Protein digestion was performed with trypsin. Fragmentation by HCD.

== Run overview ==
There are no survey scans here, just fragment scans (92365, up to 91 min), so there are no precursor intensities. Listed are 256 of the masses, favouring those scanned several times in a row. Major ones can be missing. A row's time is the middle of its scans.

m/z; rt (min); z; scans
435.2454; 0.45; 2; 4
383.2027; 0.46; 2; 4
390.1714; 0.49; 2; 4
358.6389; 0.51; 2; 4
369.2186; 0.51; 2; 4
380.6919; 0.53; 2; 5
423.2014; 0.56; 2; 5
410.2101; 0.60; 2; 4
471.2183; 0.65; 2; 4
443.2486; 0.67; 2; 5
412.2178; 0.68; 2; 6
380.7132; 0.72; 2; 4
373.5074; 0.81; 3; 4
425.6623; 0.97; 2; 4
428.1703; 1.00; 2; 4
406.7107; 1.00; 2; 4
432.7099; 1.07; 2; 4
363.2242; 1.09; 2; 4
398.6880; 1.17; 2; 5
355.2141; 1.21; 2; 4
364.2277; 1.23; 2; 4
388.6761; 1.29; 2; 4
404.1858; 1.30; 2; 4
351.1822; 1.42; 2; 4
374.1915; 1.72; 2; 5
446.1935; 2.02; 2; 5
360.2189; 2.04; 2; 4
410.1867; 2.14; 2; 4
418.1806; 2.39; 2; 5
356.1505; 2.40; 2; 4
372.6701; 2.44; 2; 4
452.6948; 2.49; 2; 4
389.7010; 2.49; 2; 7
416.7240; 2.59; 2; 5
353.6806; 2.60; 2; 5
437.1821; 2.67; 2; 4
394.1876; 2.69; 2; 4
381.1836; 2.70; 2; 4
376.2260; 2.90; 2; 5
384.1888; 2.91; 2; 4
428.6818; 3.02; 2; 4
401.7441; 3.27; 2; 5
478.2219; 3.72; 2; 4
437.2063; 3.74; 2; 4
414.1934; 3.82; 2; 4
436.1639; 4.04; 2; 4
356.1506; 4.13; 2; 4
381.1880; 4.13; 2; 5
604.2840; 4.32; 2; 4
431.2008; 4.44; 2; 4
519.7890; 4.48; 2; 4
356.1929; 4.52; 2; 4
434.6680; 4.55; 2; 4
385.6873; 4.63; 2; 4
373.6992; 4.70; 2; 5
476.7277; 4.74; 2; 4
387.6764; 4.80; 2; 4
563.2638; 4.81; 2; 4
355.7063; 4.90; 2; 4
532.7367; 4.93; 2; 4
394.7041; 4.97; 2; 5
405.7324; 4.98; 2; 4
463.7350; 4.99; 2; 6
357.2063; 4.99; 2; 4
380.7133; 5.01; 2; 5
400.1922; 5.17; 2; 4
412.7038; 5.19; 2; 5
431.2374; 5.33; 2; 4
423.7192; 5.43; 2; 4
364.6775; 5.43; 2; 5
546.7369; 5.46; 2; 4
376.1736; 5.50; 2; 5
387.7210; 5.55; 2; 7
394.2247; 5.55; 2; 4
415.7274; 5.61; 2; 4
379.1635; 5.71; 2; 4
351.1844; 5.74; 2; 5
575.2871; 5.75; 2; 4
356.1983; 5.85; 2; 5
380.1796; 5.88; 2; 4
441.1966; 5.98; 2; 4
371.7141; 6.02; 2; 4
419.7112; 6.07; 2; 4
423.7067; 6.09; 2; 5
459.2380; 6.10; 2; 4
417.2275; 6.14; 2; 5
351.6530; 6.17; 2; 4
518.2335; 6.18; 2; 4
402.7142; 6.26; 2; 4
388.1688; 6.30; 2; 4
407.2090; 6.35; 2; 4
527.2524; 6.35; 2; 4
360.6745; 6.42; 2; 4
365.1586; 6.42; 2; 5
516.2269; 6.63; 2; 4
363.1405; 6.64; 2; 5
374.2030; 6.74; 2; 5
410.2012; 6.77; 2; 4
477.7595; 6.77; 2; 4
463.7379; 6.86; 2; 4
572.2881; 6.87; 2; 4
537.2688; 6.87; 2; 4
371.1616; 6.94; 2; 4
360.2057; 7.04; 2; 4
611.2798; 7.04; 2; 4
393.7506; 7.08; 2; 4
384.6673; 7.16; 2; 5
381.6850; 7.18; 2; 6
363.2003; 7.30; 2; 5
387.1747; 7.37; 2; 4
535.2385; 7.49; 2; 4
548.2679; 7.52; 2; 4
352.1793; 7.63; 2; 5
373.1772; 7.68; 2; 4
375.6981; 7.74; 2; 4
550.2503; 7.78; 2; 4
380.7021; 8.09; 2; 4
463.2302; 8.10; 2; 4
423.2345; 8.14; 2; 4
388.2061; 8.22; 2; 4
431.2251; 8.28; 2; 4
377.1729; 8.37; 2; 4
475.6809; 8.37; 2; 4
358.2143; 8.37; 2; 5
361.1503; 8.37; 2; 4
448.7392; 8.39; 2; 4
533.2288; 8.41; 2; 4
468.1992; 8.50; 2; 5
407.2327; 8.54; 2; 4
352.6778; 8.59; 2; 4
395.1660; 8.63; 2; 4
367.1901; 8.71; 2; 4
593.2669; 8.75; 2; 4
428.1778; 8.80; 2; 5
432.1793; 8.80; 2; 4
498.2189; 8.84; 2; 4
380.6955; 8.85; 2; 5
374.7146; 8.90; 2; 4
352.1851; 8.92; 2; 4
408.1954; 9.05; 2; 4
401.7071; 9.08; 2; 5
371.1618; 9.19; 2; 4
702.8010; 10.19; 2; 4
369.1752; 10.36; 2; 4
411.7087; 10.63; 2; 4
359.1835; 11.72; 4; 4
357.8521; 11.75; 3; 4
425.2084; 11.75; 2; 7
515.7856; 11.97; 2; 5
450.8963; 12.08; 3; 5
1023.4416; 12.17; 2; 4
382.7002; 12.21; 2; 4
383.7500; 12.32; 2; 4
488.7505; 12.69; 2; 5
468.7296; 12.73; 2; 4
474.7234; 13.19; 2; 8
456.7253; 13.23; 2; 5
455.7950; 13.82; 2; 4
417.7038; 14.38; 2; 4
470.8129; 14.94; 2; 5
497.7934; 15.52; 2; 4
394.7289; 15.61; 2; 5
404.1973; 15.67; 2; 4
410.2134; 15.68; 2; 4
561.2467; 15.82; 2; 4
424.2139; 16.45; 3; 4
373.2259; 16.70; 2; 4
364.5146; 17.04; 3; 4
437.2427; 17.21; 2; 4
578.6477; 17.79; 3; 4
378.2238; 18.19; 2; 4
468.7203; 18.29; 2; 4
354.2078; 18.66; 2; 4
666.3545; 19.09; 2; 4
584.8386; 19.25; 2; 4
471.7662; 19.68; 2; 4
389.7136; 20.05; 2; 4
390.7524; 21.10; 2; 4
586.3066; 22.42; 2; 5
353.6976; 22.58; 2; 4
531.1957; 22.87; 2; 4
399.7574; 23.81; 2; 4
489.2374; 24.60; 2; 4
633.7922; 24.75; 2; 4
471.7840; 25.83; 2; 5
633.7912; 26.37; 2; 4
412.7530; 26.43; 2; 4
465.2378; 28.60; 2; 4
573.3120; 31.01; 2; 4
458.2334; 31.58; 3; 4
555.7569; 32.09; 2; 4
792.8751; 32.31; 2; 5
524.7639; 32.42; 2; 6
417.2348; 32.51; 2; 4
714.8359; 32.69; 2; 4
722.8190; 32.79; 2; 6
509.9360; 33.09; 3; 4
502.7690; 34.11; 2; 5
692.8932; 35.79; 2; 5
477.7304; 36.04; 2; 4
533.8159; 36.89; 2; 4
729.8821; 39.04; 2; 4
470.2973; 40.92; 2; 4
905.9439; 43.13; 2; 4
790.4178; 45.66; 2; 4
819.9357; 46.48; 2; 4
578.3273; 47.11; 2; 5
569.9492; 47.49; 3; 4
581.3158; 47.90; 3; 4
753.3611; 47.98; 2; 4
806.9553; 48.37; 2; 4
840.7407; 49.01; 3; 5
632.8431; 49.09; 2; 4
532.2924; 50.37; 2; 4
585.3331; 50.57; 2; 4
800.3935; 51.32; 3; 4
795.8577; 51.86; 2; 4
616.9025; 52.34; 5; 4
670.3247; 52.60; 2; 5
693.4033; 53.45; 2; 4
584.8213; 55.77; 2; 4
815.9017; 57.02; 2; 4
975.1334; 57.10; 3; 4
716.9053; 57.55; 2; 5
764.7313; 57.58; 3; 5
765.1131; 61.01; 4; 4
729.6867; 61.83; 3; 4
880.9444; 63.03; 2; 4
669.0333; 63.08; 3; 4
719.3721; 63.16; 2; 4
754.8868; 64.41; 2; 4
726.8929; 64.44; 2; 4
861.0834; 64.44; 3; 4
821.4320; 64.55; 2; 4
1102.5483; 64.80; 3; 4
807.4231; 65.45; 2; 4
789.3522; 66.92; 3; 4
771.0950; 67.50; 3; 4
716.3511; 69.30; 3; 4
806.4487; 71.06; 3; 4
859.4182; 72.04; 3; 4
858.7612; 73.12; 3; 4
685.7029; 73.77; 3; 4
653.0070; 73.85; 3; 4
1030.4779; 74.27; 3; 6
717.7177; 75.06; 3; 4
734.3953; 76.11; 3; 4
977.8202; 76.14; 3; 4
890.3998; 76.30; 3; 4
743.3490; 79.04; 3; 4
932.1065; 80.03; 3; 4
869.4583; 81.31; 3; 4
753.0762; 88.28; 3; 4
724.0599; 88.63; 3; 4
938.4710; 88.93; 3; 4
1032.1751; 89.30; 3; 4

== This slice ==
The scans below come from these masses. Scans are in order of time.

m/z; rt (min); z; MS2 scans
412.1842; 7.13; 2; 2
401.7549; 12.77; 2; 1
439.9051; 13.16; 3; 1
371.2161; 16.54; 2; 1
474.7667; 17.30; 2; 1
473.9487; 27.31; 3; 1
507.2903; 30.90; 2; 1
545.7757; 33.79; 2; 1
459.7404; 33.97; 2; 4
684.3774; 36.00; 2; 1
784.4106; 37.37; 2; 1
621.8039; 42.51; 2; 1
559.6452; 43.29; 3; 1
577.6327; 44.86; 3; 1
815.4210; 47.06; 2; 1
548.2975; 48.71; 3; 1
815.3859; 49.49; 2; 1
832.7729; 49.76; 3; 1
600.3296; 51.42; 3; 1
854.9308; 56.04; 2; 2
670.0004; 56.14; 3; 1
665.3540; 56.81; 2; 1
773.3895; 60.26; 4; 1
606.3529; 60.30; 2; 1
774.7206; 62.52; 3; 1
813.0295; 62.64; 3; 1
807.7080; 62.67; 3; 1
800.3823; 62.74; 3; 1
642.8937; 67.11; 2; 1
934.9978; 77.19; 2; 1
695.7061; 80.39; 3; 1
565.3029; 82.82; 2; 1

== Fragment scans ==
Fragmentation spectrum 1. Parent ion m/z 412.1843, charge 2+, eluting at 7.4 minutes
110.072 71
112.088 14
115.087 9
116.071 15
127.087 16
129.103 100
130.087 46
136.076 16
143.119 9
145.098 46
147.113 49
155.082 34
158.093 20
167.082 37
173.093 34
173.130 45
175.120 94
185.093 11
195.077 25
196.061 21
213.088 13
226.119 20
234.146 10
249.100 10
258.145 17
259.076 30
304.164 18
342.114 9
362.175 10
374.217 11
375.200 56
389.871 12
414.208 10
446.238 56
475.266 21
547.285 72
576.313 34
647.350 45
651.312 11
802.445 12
Matches: {"EM(ox)TAAER": "confident"}
Assignments: 112.088 -> imm(R-NH3), 158.093 -> y1-NH3, 175.120 -> y1, 213.088 -> b2-CH4SO, 259.076 -> b2-H2O, 304.164 -> y2, 375.200 -> y3, 446.238 -> y4, 547.285 -> y5

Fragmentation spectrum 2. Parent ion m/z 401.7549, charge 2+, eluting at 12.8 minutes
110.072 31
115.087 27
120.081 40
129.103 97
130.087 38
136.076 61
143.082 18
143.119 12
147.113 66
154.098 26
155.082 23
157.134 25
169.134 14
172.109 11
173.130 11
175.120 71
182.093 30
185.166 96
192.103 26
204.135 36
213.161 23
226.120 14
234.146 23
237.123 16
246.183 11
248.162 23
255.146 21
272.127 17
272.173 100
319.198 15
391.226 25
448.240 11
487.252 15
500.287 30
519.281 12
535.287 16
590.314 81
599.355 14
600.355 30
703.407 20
Matches: no peptide assigned

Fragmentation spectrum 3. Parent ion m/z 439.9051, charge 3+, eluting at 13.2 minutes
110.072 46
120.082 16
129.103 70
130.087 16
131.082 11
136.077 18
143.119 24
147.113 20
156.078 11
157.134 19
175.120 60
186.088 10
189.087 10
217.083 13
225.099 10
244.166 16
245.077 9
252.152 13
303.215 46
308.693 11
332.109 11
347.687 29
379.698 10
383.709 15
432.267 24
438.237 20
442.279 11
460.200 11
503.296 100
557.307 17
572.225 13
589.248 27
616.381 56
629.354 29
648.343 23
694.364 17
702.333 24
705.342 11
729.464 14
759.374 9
Matches: {"KSEDELLAEKR": "confident"}
Assignments: 175.120 -> y1, 189.087 -> SE-CO internal, 217.083 -> SE internal, 245.077 -> ED internal, 252.152 -> y4^2, 303.215 -> y2, 308.693 -> y5^2, 332.109 -> SED internal, 503.296 -> y4, 572.225 -> b5-NH3, 589.248 -> b5, 616.381 -> y5, 702.333 -> b6, 729.464 -> y6

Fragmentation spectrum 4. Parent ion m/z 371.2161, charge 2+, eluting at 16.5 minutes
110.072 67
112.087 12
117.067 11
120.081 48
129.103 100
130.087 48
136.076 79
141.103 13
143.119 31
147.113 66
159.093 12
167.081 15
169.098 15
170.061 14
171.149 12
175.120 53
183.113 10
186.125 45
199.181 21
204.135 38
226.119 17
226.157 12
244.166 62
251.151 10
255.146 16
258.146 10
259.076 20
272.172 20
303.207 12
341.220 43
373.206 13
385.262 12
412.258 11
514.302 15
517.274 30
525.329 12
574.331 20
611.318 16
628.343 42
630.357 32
Matches: {"LGGEIPR": "fairly confident", "IGGELPR": "doubtful"}
Assignments under the best match: 112.087 -> imm(R-NH3), 143.119 -> a2, 175.120 -> y1, 255.146 -> y2-NH3, 272.172 -> y2, 385.262 -> y3, 514.302 -> y4, 611.318 -> y6-NH3, 628.343 -> y6

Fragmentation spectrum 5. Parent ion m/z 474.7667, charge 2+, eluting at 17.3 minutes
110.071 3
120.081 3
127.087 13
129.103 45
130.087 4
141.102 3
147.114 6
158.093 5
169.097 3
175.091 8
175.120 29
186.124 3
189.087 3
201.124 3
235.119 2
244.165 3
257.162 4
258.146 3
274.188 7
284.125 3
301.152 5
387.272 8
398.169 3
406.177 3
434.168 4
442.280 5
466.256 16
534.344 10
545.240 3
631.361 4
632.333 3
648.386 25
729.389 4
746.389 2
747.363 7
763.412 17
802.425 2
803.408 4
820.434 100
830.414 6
Matches: {"KGDNFLVR": "confident"}
Assignments: 120.081 -> imm(F), 158.093 -> y1-NH3, 169.097 -> b2-NH3, 175.120 -> y1, 186.124 -> b2, 257.162 -> y2-NH3, 274.188 -> y2, 284.125 -> b3-NH3, 301.152 -> b3, 387.272 -> y3, 398.169 -> b4-NH3, 434.168 -> GDNF internal, 466.256 -> precursor-NH3^2, 534.344 -> y4, 545.240 -> b5-NH3, 631.361 -> y5-NH3, 648.386 -> y5, 746.389 -> y6-NH3, 763.412 -> y6, 802.425 -> y7-H2O, 803.408 -> y7-NH3, 820.434 -> y7

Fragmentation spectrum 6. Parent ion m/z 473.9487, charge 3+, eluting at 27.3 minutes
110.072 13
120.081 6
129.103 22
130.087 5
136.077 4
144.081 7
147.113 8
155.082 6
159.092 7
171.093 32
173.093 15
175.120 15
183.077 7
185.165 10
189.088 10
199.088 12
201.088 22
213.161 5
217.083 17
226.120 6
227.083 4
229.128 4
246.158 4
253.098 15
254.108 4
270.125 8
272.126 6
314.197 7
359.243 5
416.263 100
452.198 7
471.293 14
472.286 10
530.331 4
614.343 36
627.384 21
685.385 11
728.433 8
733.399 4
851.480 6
Matches: {"KLDVLAATHPNLK": "fairly confident"}
Assignments: 110.072 -> imm(H), 129.103 -> y1-H2O, 130.087 -> y1-NH3, 147.113 -> y1, 471.293 -> y4, 851.480 -> y8

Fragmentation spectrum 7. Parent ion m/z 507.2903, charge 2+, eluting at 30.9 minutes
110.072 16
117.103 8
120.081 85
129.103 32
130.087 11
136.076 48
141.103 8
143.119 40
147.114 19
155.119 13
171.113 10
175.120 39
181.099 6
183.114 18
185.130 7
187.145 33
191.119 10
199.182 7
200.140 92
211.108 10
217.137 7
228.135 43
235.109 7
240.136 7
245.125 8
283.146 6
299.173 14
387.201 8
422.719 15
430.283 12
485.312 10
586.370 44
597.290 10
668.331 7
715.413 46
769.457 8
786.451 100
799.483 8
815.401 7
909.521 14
Matches: {"NLAEGVALAR": "confident"}
Assignments: 143.119 -> VA-CO internal, 171.113 -> VA internal, 175.120 -> y1, 185.130 -> LA internal, 200.140 -> a2, 211.108 -> b2-NH3, 228.135 -> b2, 299.173 -> b3, 430.283 -> y4, 586.370 -> y6, 715.413 -> y7, 786.451 -> y8

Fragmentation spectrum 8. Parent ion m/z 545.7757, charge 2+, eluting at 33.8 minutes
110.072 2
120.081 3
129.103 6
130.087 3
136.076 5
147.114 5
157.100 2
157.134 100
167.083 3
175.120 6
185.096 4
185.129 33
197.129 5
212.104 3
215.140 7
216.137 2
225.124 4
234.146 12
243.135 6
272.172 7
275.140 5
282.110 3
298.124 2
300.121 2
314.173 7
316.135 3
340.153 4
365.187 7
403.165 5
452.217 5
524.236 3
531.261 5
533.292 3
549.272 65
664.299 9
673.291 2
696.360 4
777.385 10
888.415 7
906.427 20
Matches: {"AIELDPSMSK": "fairly confident"}
Assignments: 129.103 -> y1-H2O, 130.087 -> y1-NH3, 147.114 -> y1, 157.134 -> a2, 185.129 -> b2, 215.140 -> IE-CO internal, 216.137 -> y2-H2O, 225.124 -> IE-H2O internal, 234.146 -> y2, 243.135 -> IE internal, 275.140 -> y5^2, 282.110 -> DPS-H2O internal, 298.124 -> PSM-H2O internal, 300.121 -> DPS internal, 314.173 -> b3, 316.135 -> PSM internal, 365.187 -> y3, 403.165 -> PSMS internal, 452.217 -> y4, 531.261 -> y5-H2O, 549.272 -> y5, 664.299 -> y6, 777.385 -> y7, 888.415 -> y8-H2O, 906.427 -> y8

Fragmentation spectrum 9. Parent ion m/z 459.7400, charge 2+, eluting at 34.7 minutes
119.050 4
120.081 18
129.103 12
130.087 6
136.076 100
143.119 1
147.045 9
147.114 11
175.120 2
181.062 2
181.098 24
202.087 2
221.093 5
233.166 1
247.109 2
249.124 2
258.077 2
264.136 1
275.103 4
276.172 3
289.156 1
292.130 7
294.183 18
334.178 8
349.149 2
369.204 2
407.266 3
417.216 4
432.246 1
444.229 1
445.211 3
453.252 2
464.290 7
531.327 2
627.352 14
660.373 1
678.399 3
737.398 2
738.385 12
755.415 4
Matches: {"YQYGLFK": "confident"}
Assignments: 120.081 -> imm(F), 129.103 -> y1-H2O, 130.087 -> y1-NH3, 136.076 -> imm(Y), 147.114 -> y1, 221.093 -> YG internal, 264.136 -> a2, 275.103 -> b2-NH3, 276.172 -> y2-H2O, 292.130 -> b2, 294.183 -> y2, 334.178 -> YGL internal, 407.266 -> y3, 464.290 -> y4, 627.352 -> y5, 738.385 -> y6-NH3, 755.415 -> y6

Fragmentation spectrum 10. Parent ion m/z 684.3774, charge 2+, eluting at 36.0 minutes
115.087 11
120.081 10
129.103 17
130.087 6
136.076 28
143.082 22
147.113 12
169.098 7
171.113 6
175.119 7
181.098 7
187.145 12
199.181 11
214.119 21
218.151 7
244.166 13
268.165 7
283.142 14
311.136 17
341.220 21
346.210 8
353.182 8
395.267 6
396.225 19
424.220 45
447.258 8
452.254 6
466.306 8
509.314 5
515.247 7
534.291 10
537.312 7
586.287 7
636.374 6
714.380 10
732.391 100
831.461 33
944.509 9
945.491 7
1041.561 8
Matches: {"AAALN(-nh3)IVPTSTGAAK": "leaning"}
Assignments: 115.087 -> a2, 129.103 -> y1-H2O, 130.087 -> y1-NH3, 143.082 -> b2, 147.113 -> y1, 214.119 -> b3, 218.151 -> y2, 346.210 -> y4, 353.182 -> AALN(-nh3) internal, 396.225 -> a5, 424.220 -> b5, 447.258 -> y5, 515.247 -> PTSTGA internal, 534.291 -> y6, 636.374 -> b7, 714.380 -> y8-H2O, 732.391 -> y8, 831.461 -> y9, 1041.561 -> y11

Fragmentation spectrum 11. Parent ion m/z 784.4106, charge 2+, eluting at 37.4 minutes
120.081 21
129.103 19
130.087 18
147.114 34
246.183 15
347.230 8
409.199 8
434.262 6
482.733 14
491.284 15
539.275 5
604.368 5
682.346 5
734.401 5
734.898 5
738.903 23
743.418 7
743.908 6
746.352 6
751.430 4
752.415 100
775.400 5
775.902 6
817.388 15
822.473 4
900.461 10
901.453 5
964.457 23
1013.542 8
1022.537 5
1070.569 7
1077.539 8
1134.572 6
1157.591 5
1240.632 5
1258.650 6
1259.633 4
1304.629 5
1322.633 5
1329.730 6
Matches: {"M(ox)REIAEAFLGSTVK": "confident"}
Assignments: 120.081 -> imm(F), 129.103 -> y1-H2O, 130.087 -> y1-NH3, 147.114 -> y1, 246.183 -> y2, 347.230 -> y3, 409.199 -> b7^2, 434.262 -> y4, 482.733 -> b8^2, 491.284 -> y5, 539.275 -> b9^2, 604.368 -> y6, 734.401 -> y7-NH3, 746.352 -> b6, 751.430 -> y7, 752.415 -> precursor-CH4SO^2, 775.400 -> precursor-H2O^2, 775.902 -> precursor-NH3^2, 817.388 -> b7, 822.473 -> y8, 900.461 -> b8-CH4SO, 964.457 -> b8, 1013.542 -> b9-CH4SO, 1070.569 -> b10-CH4SO, 1077.539 -> b9, 1134.572 -> b10, 1157.591 -> b11-CH4SO, 1258.650 -> b12-CH4SO, 1304.629 -> b12-H2O, 1322.633 -> b12

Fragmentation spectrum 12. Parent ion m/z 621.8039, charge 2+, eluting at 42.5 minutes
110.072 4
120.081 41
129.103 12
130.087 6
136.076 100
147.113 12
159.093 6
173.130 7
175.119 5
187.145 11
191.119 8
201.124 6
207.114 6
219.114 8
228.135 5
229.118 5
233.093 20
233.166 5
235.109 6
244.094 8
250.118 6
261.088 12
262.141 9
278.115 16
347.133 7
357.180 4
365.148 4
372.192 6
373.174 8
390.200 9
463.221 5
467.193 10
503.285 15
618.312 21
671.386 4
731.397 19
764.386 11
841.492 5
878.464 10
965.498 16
Matches: {"YNSFIDLQDK": "confident"}
Assignments: 120.081 -> imm(F), 129.103 -> y1-H2O, 130.087 -> y1-NH3, 136.076 -> imm(Y), 147.113 -> y1, 201.124 -> ID-CO internal, 207.114 -> SF-CO internal, 229.118 -> ID internal, 235.109 -> SF internal, 244.094 -> QD internal, 250.118 -> a2, 261.088 -> b2-NH3, 262.141 -> y2, 278.115 -> b2, 347.133 -> b3-H2O, 357.180 -> DLQ internal, 365.148 -> b3, 372.192 -> y3-H2O, 373.174 -> y3-NH3, 390.200 -> y3, 463.221 -> SFID internal, 503.285 -> y4, 618.312 -> y5, 731.397 -> y6, 878.464 -> y7, 965.498 -> y8

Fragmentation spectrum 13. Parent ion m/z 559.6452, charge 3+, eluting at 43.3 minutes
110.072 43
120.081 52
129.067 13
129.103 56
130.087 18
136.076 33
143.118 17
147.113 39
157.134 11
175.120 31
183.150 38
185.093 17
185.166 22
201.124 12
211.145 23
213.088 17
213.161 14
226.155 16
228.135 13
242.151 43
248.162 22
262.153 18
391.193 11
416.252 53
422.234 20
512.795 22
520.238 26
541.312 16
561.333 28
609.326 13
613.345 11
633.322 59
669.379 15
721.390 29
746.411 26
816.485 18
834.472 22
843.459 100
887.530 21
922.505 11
Matches: {"PKPDPSVLPIIEESR": "confident"}
Assignments: 175.120 -> y1, 226.155 -> b2, 262.153 -> y2, 391.193 -> y3, 422.234 -> y7^2, 520.238 -> y4, 609.326 -> PDPSVL internal, 633.322 -> y5, 721.390 -> b7, 746.411 -> y6, 834.472 -> b8, 843.459 -> y7

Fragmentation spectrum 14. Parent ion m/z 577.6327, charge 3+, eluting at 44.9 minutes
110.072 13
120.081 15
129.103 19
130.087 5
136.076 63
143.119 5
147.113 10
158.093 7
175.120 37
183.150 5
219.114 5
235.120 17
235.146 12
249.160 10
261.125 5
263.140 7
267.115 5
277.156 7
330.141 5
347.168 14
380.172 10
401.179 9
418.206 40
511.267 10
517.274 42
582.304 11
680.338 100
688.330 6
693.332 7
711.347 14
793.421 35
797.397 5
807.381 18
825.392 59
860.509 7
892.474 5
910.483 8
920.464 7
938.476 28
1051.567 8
Matches: {"HPYIAENIIYVAGDR": "confident"}
Assignments: 110.072 -> imm(H), 136.076 -> imm(Y), 158.093 -> y1-NH3, 175.120 -> y1, 235.120 -> b2, 235.146 -> YV-CO internal, 249.160 -> YI-CO internal, 261.125 -> PY internal, 263.140 -> YV internal, 277.156 -> YI internal, 330.141 -> y3-NH3, 347.168 -> y3, 380.172 -> b3-H2O, 401.179 -> y4-NH3, 418.206 -> y4, 511.267 -> b4, 517.274 -> y5, 582.304 -> b5, 680.338 -> y6, 688.330 -> PYIAEN internal, 693.332 -> b6-H2O, 711.347 -> b6, 793.421 -> y7, 797.397 -> a7, 807.381 -> b7-H2O, 825.392 -> b7, 910.483 -> a8, 920.464 -> b8-H2O, 938.476 -> b8, 1051.567 -> b9

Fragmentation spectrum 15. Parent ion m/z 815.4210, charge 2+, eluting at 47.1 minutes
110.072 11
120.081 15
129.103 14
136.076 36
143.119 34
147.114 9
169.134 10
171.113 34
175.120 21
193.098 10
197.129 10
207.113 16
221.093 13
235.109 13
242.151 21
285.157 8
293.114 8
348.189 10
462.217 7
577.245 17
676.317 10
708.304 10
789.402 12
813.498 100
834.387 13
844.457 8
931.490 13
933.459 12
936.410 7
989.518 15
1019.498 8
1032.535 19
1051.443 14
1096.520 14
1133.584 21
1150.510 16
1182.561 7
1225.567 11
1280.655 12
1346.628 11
Matches: {"IGNNEITVLVN(deam)DAEK": "confident"}
Assignments: 129.103 -> y1-H2O, 143.119 -> a2, 147.114 -> y1, 171.113 -> b2, 285.157 -> b3, 462.217 -> y4, 577.245 -> y5, 676.317 -> y6, 789.402 -> y7, 989.518 -> y9

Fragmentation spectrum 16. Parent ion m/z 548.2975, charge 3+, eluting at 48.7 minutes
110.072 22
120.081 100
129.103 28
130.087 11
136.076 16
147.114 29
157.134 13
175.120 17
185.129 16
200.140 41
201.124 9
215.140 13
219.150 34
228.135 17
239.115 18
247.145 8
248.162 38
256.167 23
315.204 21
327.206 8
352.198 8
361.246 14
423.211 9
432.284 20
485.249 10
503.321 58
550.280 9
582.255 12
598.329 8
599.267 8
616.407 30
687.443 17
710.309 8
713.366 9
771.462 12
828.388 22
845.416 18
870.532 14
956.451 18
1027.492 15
Matches: {"FVTHIDDQAIAALTK": "confident"}
Assignments: 110.072 -> imm(H), 120.081 -> imm(F), 129.103 -> y1-H2O, 130.087 -> y1-NH3, 147.114 -> y1, 157.134 -> AI-CO internal, 185.129 -> AI internal, 201.124 -> VT internal, 215.140 -> LT internal, 219.150 -> a2, 239.115 -> TH internal, 247.145 -> b2, 248.162 -> y2, 256.167 -> AIA internal, 327.206 -> AIAA internal, 352.198 -> THI internal, 361.246 -> y3, 432.284 -> y4, 485.249 -> b4, 503.321 -> y5, 616.407 -> y6, 687.443 -> y7, 713.366 -> b6, 828.388 -> b7, 956.451 -> b8, 1027.492 -> b9

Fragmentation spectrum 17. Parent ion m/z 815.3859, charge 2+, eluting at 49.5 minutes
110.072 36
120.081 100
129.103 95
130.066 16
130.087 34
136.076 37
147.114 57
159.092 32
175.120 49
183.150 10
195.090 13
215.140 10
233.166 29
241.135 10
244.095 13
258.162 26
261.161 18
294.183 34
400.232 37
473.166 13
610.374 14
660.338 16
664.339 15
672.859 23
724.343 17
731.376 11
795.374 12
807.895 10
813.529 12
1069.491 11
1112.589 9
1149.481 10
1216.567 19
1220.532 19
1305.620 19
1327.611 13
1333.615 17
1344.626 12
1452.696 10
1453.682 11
Matches: {"WVQFDDDNPIPQR": "confident"}
Assignments: 120.081 -> imm(F), 159.092 -> imm(W), 175.120 -> y1, 258.162 -> a2, 400.232 -> y3, 610.374 -> y5, 1069.491 -> y9, 1216.567 -> y10, 1327.611 -> b11, 1344.626 -> y11

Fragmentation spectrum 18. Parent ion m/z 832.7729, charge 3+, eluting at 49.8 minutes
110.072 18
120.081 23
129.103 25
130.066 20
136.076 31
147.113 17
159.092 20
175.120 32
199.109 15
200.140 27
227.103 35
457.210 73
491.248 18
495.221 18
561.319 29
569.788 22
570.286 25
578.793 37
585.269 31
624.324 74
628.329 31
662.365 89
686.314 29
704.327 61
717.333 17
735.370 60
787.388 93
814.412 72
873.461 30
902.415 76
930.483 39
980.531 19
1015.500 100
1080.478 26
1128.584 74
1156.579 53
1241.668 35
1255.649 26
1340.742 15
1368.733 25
Matches: {"RAFSVTPNGPEVLILDYPSHQR": "confident"}
Assignments: 110.072 -> imm(H), 120.081 -> imm(F), 136.076 -> imm(Y), 175.120 -> y1, 199.109 -> TP internal, 227.103 -> PE internal, 495.221 -> PNGPE internal, 561.319 -> b5, 569.788 -> b11-H2O^2, 570.286 -> b11-H2O^2 13C, 578.793 -> b11^2, 624.324 -> y5, 628.329 -> b12^2, 662.365 -> b6, 787.388 -> y6, 873.461 -> b8, 902.415 -> y7, 930.483 -> b9, 1015.500 -> y8, 1128.584 -> y9, 1156.579 -> b11, 1241.668 -> y10, 1255.649 -> b12, 1340.742 -> y11, 1368.733 -> b13

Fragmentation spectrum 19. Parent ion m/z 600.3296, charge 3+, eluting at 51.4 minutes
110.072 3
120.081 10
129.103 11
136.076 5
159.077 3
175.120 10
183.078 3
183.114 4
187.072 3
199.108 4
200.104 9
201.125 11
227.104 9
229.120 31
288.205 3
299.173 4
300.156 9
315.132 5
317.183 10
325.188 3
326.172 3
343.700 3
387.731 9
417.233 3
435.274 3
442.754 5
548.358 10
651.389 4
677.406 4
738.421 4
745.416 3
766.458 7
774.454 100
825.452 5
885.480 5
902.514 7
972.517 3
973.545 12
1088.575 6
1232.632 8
Matches: {"LPEVKPYFSSSLYIR": "confident"}
Assignments: 120.081 -> imm(F), 136.076 -> imm(Y), 175.120 -> y1, 288.205 -> y2, 651.389 -> y5, 738.421 -> y6, 825.452 -> y7, 972.517 -> y8, 1232.632 -> y10

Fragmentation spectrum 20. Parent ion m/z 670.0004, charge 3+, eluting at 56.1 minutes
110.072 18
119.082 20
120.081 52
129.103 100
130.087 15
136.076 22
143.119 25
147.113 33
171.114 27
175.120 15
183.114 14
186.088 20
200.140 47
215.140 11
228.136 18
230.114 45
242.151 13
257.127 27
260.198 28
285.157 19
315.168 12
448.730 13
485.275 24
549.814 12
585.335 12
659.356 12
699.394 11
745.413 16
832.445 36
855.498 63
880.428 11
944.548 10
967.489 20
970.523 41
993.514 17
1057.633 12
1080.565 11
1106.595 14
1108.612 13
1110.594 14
Matches: {"AANIESGGEFTVSGADEILK": "fairly confident"}
Assignments: 120.081 -> imm(F), 129.103 -> y1-H2O, 130.087 -> y1-NH3, 147.113 -> y1, 257.127 -> b3, 260.198 -> y2, 315.168 -> VSGA internal, 745.413 -> y7, 832.445 -> y8

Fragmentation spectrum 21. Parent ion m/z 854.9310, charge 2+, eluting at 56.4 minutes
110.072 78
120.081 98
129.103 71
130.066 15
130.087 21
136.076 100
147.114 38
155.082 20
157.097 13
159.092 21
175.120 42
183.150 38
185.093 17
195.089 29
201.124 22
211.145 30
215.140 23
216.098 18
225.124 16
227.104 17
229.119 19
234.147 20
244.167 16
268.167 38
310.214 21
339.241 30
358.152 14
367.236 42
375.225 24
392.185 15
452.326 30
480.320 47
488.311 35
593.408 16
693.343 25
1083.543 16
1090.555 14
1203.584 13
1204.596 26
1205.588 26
Matches: {"DLYINSAAQIDVSGSR": "fairly confident"}
Assignments: 136.076 -> imm(Y), 175.120 -> y1, 201.124 -> a2, 229.119 -> b2, 392.185 -> b3, 1090.555 -> y11, 1204.596 -> b11

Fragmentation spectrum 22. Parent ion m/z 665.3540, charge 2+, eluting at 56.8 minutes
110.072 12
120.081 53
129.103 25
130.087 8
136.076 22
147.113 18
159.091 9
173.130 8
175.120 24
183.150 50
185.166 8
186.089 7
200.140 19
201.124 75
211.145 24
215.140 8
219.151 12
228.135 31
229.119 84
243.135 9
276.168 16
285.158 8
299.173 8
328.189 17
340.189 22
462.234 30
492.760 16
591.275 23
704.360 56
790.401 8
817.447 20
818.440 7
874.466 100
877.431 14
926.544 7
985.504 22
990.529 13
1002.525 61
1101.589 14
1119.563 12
Matches: {"DLVQGIIEGETR": "confident"}
Assignments: 175.120 -> y1, 186.089 -> QG internal, 200.140 -> VQ-CO internal, 201.124 -> a2, 215.140 -> IE-CO internal, 228.135 -> VQ internal, 229.119 -> b2, 243.135 -> IE internal, 276.168 -> y2, 285.158 -> VQG internal, 299.173 -> QGI internal, 328.189 -> b3, 462.234 -> y4, 492.760 -> y9-H2O^2, 591.275 -> y5, 704.360 -> y6, 817.447 -> y7, 874.466 -> y8, 985.504 -> y9-NH3, 1002.525 -> y9, 1101.589 -> y10

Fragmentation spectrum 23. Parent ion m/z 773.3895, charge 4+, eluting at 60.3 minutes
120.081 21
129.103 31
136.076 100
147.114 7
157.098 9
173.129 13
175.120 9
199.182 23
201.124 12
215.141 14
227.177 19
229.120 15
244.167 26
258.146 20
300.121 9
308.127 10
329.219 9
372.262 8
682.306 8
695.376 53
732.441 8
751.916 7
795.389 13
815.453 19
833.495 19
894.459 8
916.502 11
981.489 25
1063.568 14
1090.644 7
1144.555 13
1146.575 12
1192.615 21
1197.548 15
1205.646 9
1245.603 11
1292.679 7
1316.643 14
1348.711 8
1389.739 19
Matches: {"SGYFNEKLEEYVEIPSDSGITFNVKPK": "fairly confident"}
Assignments: 120.081 -> imm(F), 129.103 -> y1-H2O, 136.076 -> imm(Y), 147.114 -> y1, 201.124 -> VE-CO internal, 215.141 -> IT internal, 229.120 -> VE internal, 244.167 -> y2, 258.146 -> EK internal, 300.121 -> PSD internal, 308.127 -> b3, 372.262 -> y3, 695.376 -> y13^2, 732.441 -> y6, 751.916 -> y14^2, 833.495 -> y7, 1090.644 -> y10, 1197.548 -> b10, 1205.646 -> y11, 1292.679 -> y12, 1389.739 -> y13

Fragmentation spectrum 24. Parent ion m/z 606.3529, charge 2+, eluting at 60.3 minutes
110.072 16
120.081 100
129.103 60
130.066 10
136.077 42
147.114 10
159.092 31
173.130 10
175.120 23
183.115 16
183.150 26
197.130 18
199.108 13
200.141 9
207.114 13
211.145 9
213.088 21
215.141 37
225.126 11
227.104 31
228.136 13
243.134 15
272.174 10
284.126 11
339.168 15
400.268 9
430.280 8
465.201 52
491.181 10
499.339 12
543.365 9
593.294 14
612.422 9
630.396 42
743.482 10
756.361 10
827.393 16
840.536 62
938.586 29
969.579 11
Matches: {"ELEPISLLAAR": "confident"}
Assignments: 175.120 -> y1, 215.141 -> a2, 225.126 -> b2-H2O, 243.134 -> b2, 430.280 -> y4, 543.365 -> y5, 630.396 -> y6, 743.482 -> y7, 840.536 -> y8, 969.579 -> y9

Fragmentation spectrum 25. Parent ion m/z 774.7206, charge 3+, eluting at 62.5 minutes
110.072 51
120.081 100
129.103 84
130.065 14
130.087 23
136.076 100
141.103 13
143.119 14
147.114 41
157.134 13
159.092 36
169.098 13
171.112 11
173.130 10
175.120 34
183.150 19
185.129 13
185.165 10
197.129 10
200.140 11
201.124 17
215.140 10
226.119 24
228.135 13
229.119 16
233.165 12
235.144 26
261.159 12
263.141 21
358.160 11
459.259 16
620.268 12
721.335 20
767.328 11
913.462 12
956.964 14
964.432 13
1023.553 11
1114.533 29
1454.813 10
Matches: {"APQLPDDIEWHFIGNLQSNK": "tentative"}
Assignments: 110.072 -> imm(H), 120.081 -> imm(F), 129.103 -> y1-H2O, 130.087 -> y1-NH3, 141.103 -> a2, 147.114 -> y1, 159.092 -> imm(W), 169.098 -> b2, 261.159 -> y2, 358.160 -> DIE internal, 956.964 -> y16^2

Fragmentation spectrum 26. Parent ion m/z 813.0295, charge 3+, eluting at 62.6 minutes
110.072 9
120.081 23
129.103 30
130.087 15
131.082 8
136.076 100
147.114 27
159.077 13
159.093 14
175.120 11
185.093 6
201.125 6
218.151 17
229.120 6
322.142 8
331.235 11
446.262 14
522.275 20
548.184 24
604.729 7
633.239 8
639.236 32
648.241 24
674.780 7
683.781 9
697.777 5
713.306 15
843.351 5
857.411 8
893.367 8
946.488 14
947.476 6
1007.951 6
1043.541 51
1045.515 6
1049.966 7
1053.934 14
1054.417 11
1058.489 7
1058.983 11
Matches: {"TGYTGEDGFEISVPSENAVDLAK, carrying a calcium ion in place of two protons (+37.947 Da) at an undetermined site": "tentative"}
Assignments: 120.081 -> imm(F), 129.103 -> y1-H2O, 130.087 -> y1-NH3, 131.082 -> a2, 136.076 -> imm(Y), 147.114 -> y1, 159.077 -> b2, 185.093 -> PS internal, 201.125 -> y2-NH3, 218.151 -> y2, 229.120 -> DL internal, 322.142 -> b3, 331.235 -> y3, 446.262 -> y4, 522.275 -> y10^2, 857.411 -> y16^2, 946.488 -> y9, 1007.951 -> y19^2, 1043.541 -> y10, 1049.966 -> y20-NH3^2

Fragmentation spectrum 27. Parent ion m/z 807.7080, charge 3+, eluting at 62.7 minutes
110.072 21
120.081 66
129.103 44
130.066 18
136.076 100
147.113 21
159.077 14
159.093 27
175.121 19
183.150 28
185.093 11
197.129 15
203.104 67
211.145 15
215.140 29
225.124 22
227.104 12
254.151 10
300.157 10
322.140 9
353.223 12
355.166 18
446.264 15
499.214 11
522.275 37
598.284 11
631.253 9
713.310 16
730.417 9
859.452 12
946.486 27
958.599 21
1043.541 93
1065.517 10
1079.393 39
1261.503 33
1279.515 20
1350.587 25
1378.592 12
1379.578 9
Matches: {"TGYTGEDGFEISVPSENAVDLAK with a sodium ion in place of a proton (+21.982 Da); the site is not settled": "tentative"}
Assignments: 120.081 -> imm(F), 129.103 -> y1-H2O, 136.076 -> imm(Y), 147.113 -> y1, 159.077 -> b2, 185.093 -> PS internal, 197.129 -> VP internal, 300.157 -> DLA internal, 322.140 -> b3, 446.264 -> y4, 499.214 -> PSENA internal, 522.275 -> y10^2, 598.284 -> PSENAV internal, 730.417 -> y7, 859.452 -> y8, 946.486 -> y9, 1043.541 -> y10, 1079.393 -> b10, 1261.503 -> b12-H2O, 1279.515 -> b12, 1350.587 -> a13, 1378.592 -> b13

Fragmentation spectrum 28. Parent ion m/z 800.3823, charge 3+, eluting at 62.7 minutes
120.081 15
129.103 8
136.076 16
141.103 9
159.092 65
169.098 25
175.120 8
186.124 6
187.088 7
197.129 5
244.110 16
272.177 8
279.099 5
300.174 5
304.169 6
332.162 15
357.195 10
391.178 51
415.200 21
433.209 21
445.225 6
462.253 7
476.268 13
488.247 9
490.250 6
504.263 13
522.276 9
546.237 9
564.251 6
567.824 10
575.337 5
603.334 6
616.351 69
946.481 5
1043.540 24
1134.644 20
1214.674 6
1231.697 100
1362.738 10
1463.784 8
Matches: {"TGYTGEDGFEISVPSENAVDLAK": "tentative"}
Assignments: 120.081 -> imm(F), 129.103 -> y1-H2O, 136.076 -> imm(Y), 300.174 -> y6-NH3^2, 357.195 -> y7-NH3^2, 522.276 -> y10^2, 946.481 -> y9, 1043.540 -> y10

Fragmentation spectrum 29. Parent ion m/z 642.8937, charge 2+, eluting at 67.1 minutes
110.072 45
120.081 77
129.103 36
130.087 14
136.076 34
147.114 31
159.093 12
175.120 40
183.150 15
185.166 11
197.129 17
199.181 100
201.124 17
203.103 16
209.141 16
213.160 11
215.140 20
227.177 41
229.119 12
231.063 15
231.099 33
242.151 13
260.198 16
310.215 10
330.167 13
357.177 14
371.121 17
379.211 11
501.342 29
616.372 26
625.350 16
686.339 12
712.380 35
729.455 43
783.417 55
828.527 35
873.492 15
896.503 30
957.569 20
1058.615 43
Matches: {"LLTEVLDGALLK": "confident"}
Assignments: 129.103 -> y1-H2O, 130.087 -> y1-NH3, 147.114 -> y1, 199.181 -> a2, 227.177 -> b2, 242.151 -> GAL internal, 260.198 -> y2, 310.215 -> b3-H2O, 330.167 -> TEV internal, 357.177 -> LDGA internal, 501.342 -> y5, 616.372 -> y6, 729.455 -> y7, 828.527 -> y8, 957.569 -> y9, 1058.615 -> y10

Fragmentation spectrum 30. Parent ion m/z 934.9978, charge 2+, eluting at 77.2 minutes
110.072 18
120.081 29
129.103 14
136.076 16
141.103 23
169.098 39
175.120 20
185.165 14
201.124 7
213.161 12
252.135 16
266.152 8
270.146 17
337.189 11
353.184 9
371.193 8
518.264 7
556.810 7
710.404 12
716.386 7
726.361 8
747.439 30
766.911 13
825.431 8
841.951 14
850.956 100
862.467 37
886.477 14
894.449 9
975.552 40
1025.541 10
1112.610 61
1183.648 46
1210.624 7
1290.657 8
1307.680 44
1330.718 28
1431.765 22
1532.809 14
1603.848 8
Matches: no peptide assigned

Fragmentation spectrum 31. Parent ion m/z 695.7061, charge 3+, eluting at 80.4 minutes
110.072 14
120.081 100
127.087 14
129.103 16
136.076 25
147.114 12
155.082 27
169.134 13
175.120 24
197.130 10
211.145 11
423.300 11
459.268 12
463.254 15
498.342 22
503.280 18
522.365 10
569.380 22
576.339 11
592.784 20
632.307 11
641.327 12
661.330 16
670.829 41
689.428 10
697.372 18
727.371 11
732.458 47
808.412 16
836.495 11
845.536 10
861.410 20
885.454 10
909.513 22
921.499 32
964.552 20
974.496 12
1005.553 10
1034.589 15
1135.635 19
Matches: {"LQADNVPFLLLEASDAVGGR": "fairly confident"}
Assignments: 120.081 -> imm(F), 175.120 -> y1, 459.268 -> y5, 641.327 -> b6, 661.330 -> y7, 861.410 -> y9, 885.454 -> b8, 974.496 -> y10

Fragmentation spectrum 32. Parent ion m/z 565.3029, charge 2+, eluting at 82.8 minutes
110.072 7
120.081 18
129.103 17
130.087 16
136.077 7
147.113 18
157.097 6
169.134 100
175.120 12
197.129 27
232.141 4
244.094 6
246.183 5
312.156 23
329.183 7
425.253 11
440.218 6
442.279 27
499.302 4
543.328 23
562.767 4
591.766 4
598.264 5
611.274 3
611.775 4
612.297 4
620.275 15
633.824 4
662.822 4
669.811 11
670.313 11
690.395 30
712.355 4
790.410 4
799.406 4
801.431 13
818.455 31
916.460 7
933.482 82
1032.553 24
Matches: {"PVDQFTPLGR": "confident"}
Assignments: 120.081 -> imm(F), 169.134 -> a2, 175.120 -> y1, 197.129 -> b2, 232.141 -> y2, 244.094 -> DQ internal, 312.156 -> b3, 425.253 -> y4-NH3, 440.218 -> b4, 442.279 -> y4, 543.328 -> y5, 690.395 -> y6, 801.431 -> y7-NH3, 818.455 -> y7, 916.460 -> y8-NH3, 933.482 -> y8, 1032.553 -> y9

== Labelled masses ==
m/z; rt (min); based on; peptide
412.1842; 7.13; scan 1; EM(ox)TAAER
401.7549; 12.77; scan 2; not assigned
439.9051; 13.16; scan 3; KSEDELLAEKR
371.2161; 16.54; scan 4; LGGEIPR
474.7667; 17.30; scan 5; KGDNFLVR
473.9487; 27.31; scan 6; KLDVLAATHPNLK
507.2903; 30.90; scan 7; NLAEGVALAR
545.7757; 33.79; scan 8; AIELDPSMSK
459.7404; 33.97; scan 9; YQYGLFK
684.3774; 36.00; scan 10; AAALN(-nh3)IVPTSTGAAK (uncertain)
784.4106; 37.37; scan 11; M(ox)REIAEAFLGSTVK
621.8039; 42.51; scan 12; YNSFIDLQDK
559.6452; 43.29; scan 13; PKPDPSVLPIIEESR
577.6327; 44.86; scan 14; HPYIAENIIYVAGDR
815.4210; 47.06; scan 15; IGNNEITVLVN(deam)DAEK
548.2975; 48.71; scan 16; FVTHIDDQAIAALTK
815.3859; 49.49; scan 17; WVQFDDDNPIPQR
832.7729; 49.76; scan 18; RAFSVTPNGPEVLILDYPSHQR
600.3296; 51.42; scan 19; LPEVKPYFSSSLYIR
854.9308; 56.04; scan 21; DLYINSAAQIDVSGSR
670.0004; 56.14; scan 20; AANIESGGEFTVSGADEILK
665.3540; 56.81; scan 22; DLVQGIIEGETR
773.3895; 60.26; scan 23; SGYFNEKLEEYVEIPSDSGITFNVKPK
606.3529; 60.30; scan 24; ELEPISLLAAR
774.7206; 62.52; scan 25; APQLPDDIEWHFIGNLQSNK (uncertain)
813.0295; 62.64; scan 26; TGYTGEDGFEISVPSENAVDLAK + a calcium ion in place of two protons (+37.947 Da) (site open) (only a guess)
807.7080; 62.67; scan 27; TGYTGEDGFEISVPSENAVDLAK and a sodium ion in place of a proton (+21.982 Da), position not fixed by the fragments (only a guess)
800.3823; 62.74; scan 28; TGYTGEDGFEISVPSENAVDLAK (uncertain)
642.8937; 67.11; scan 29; LLTEVLDGALLK
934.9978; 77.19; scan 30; not assigned
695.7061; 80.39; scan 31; LQADNVPFLLLEASDAVGGR
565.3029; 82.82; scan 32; PVDQFTPLGR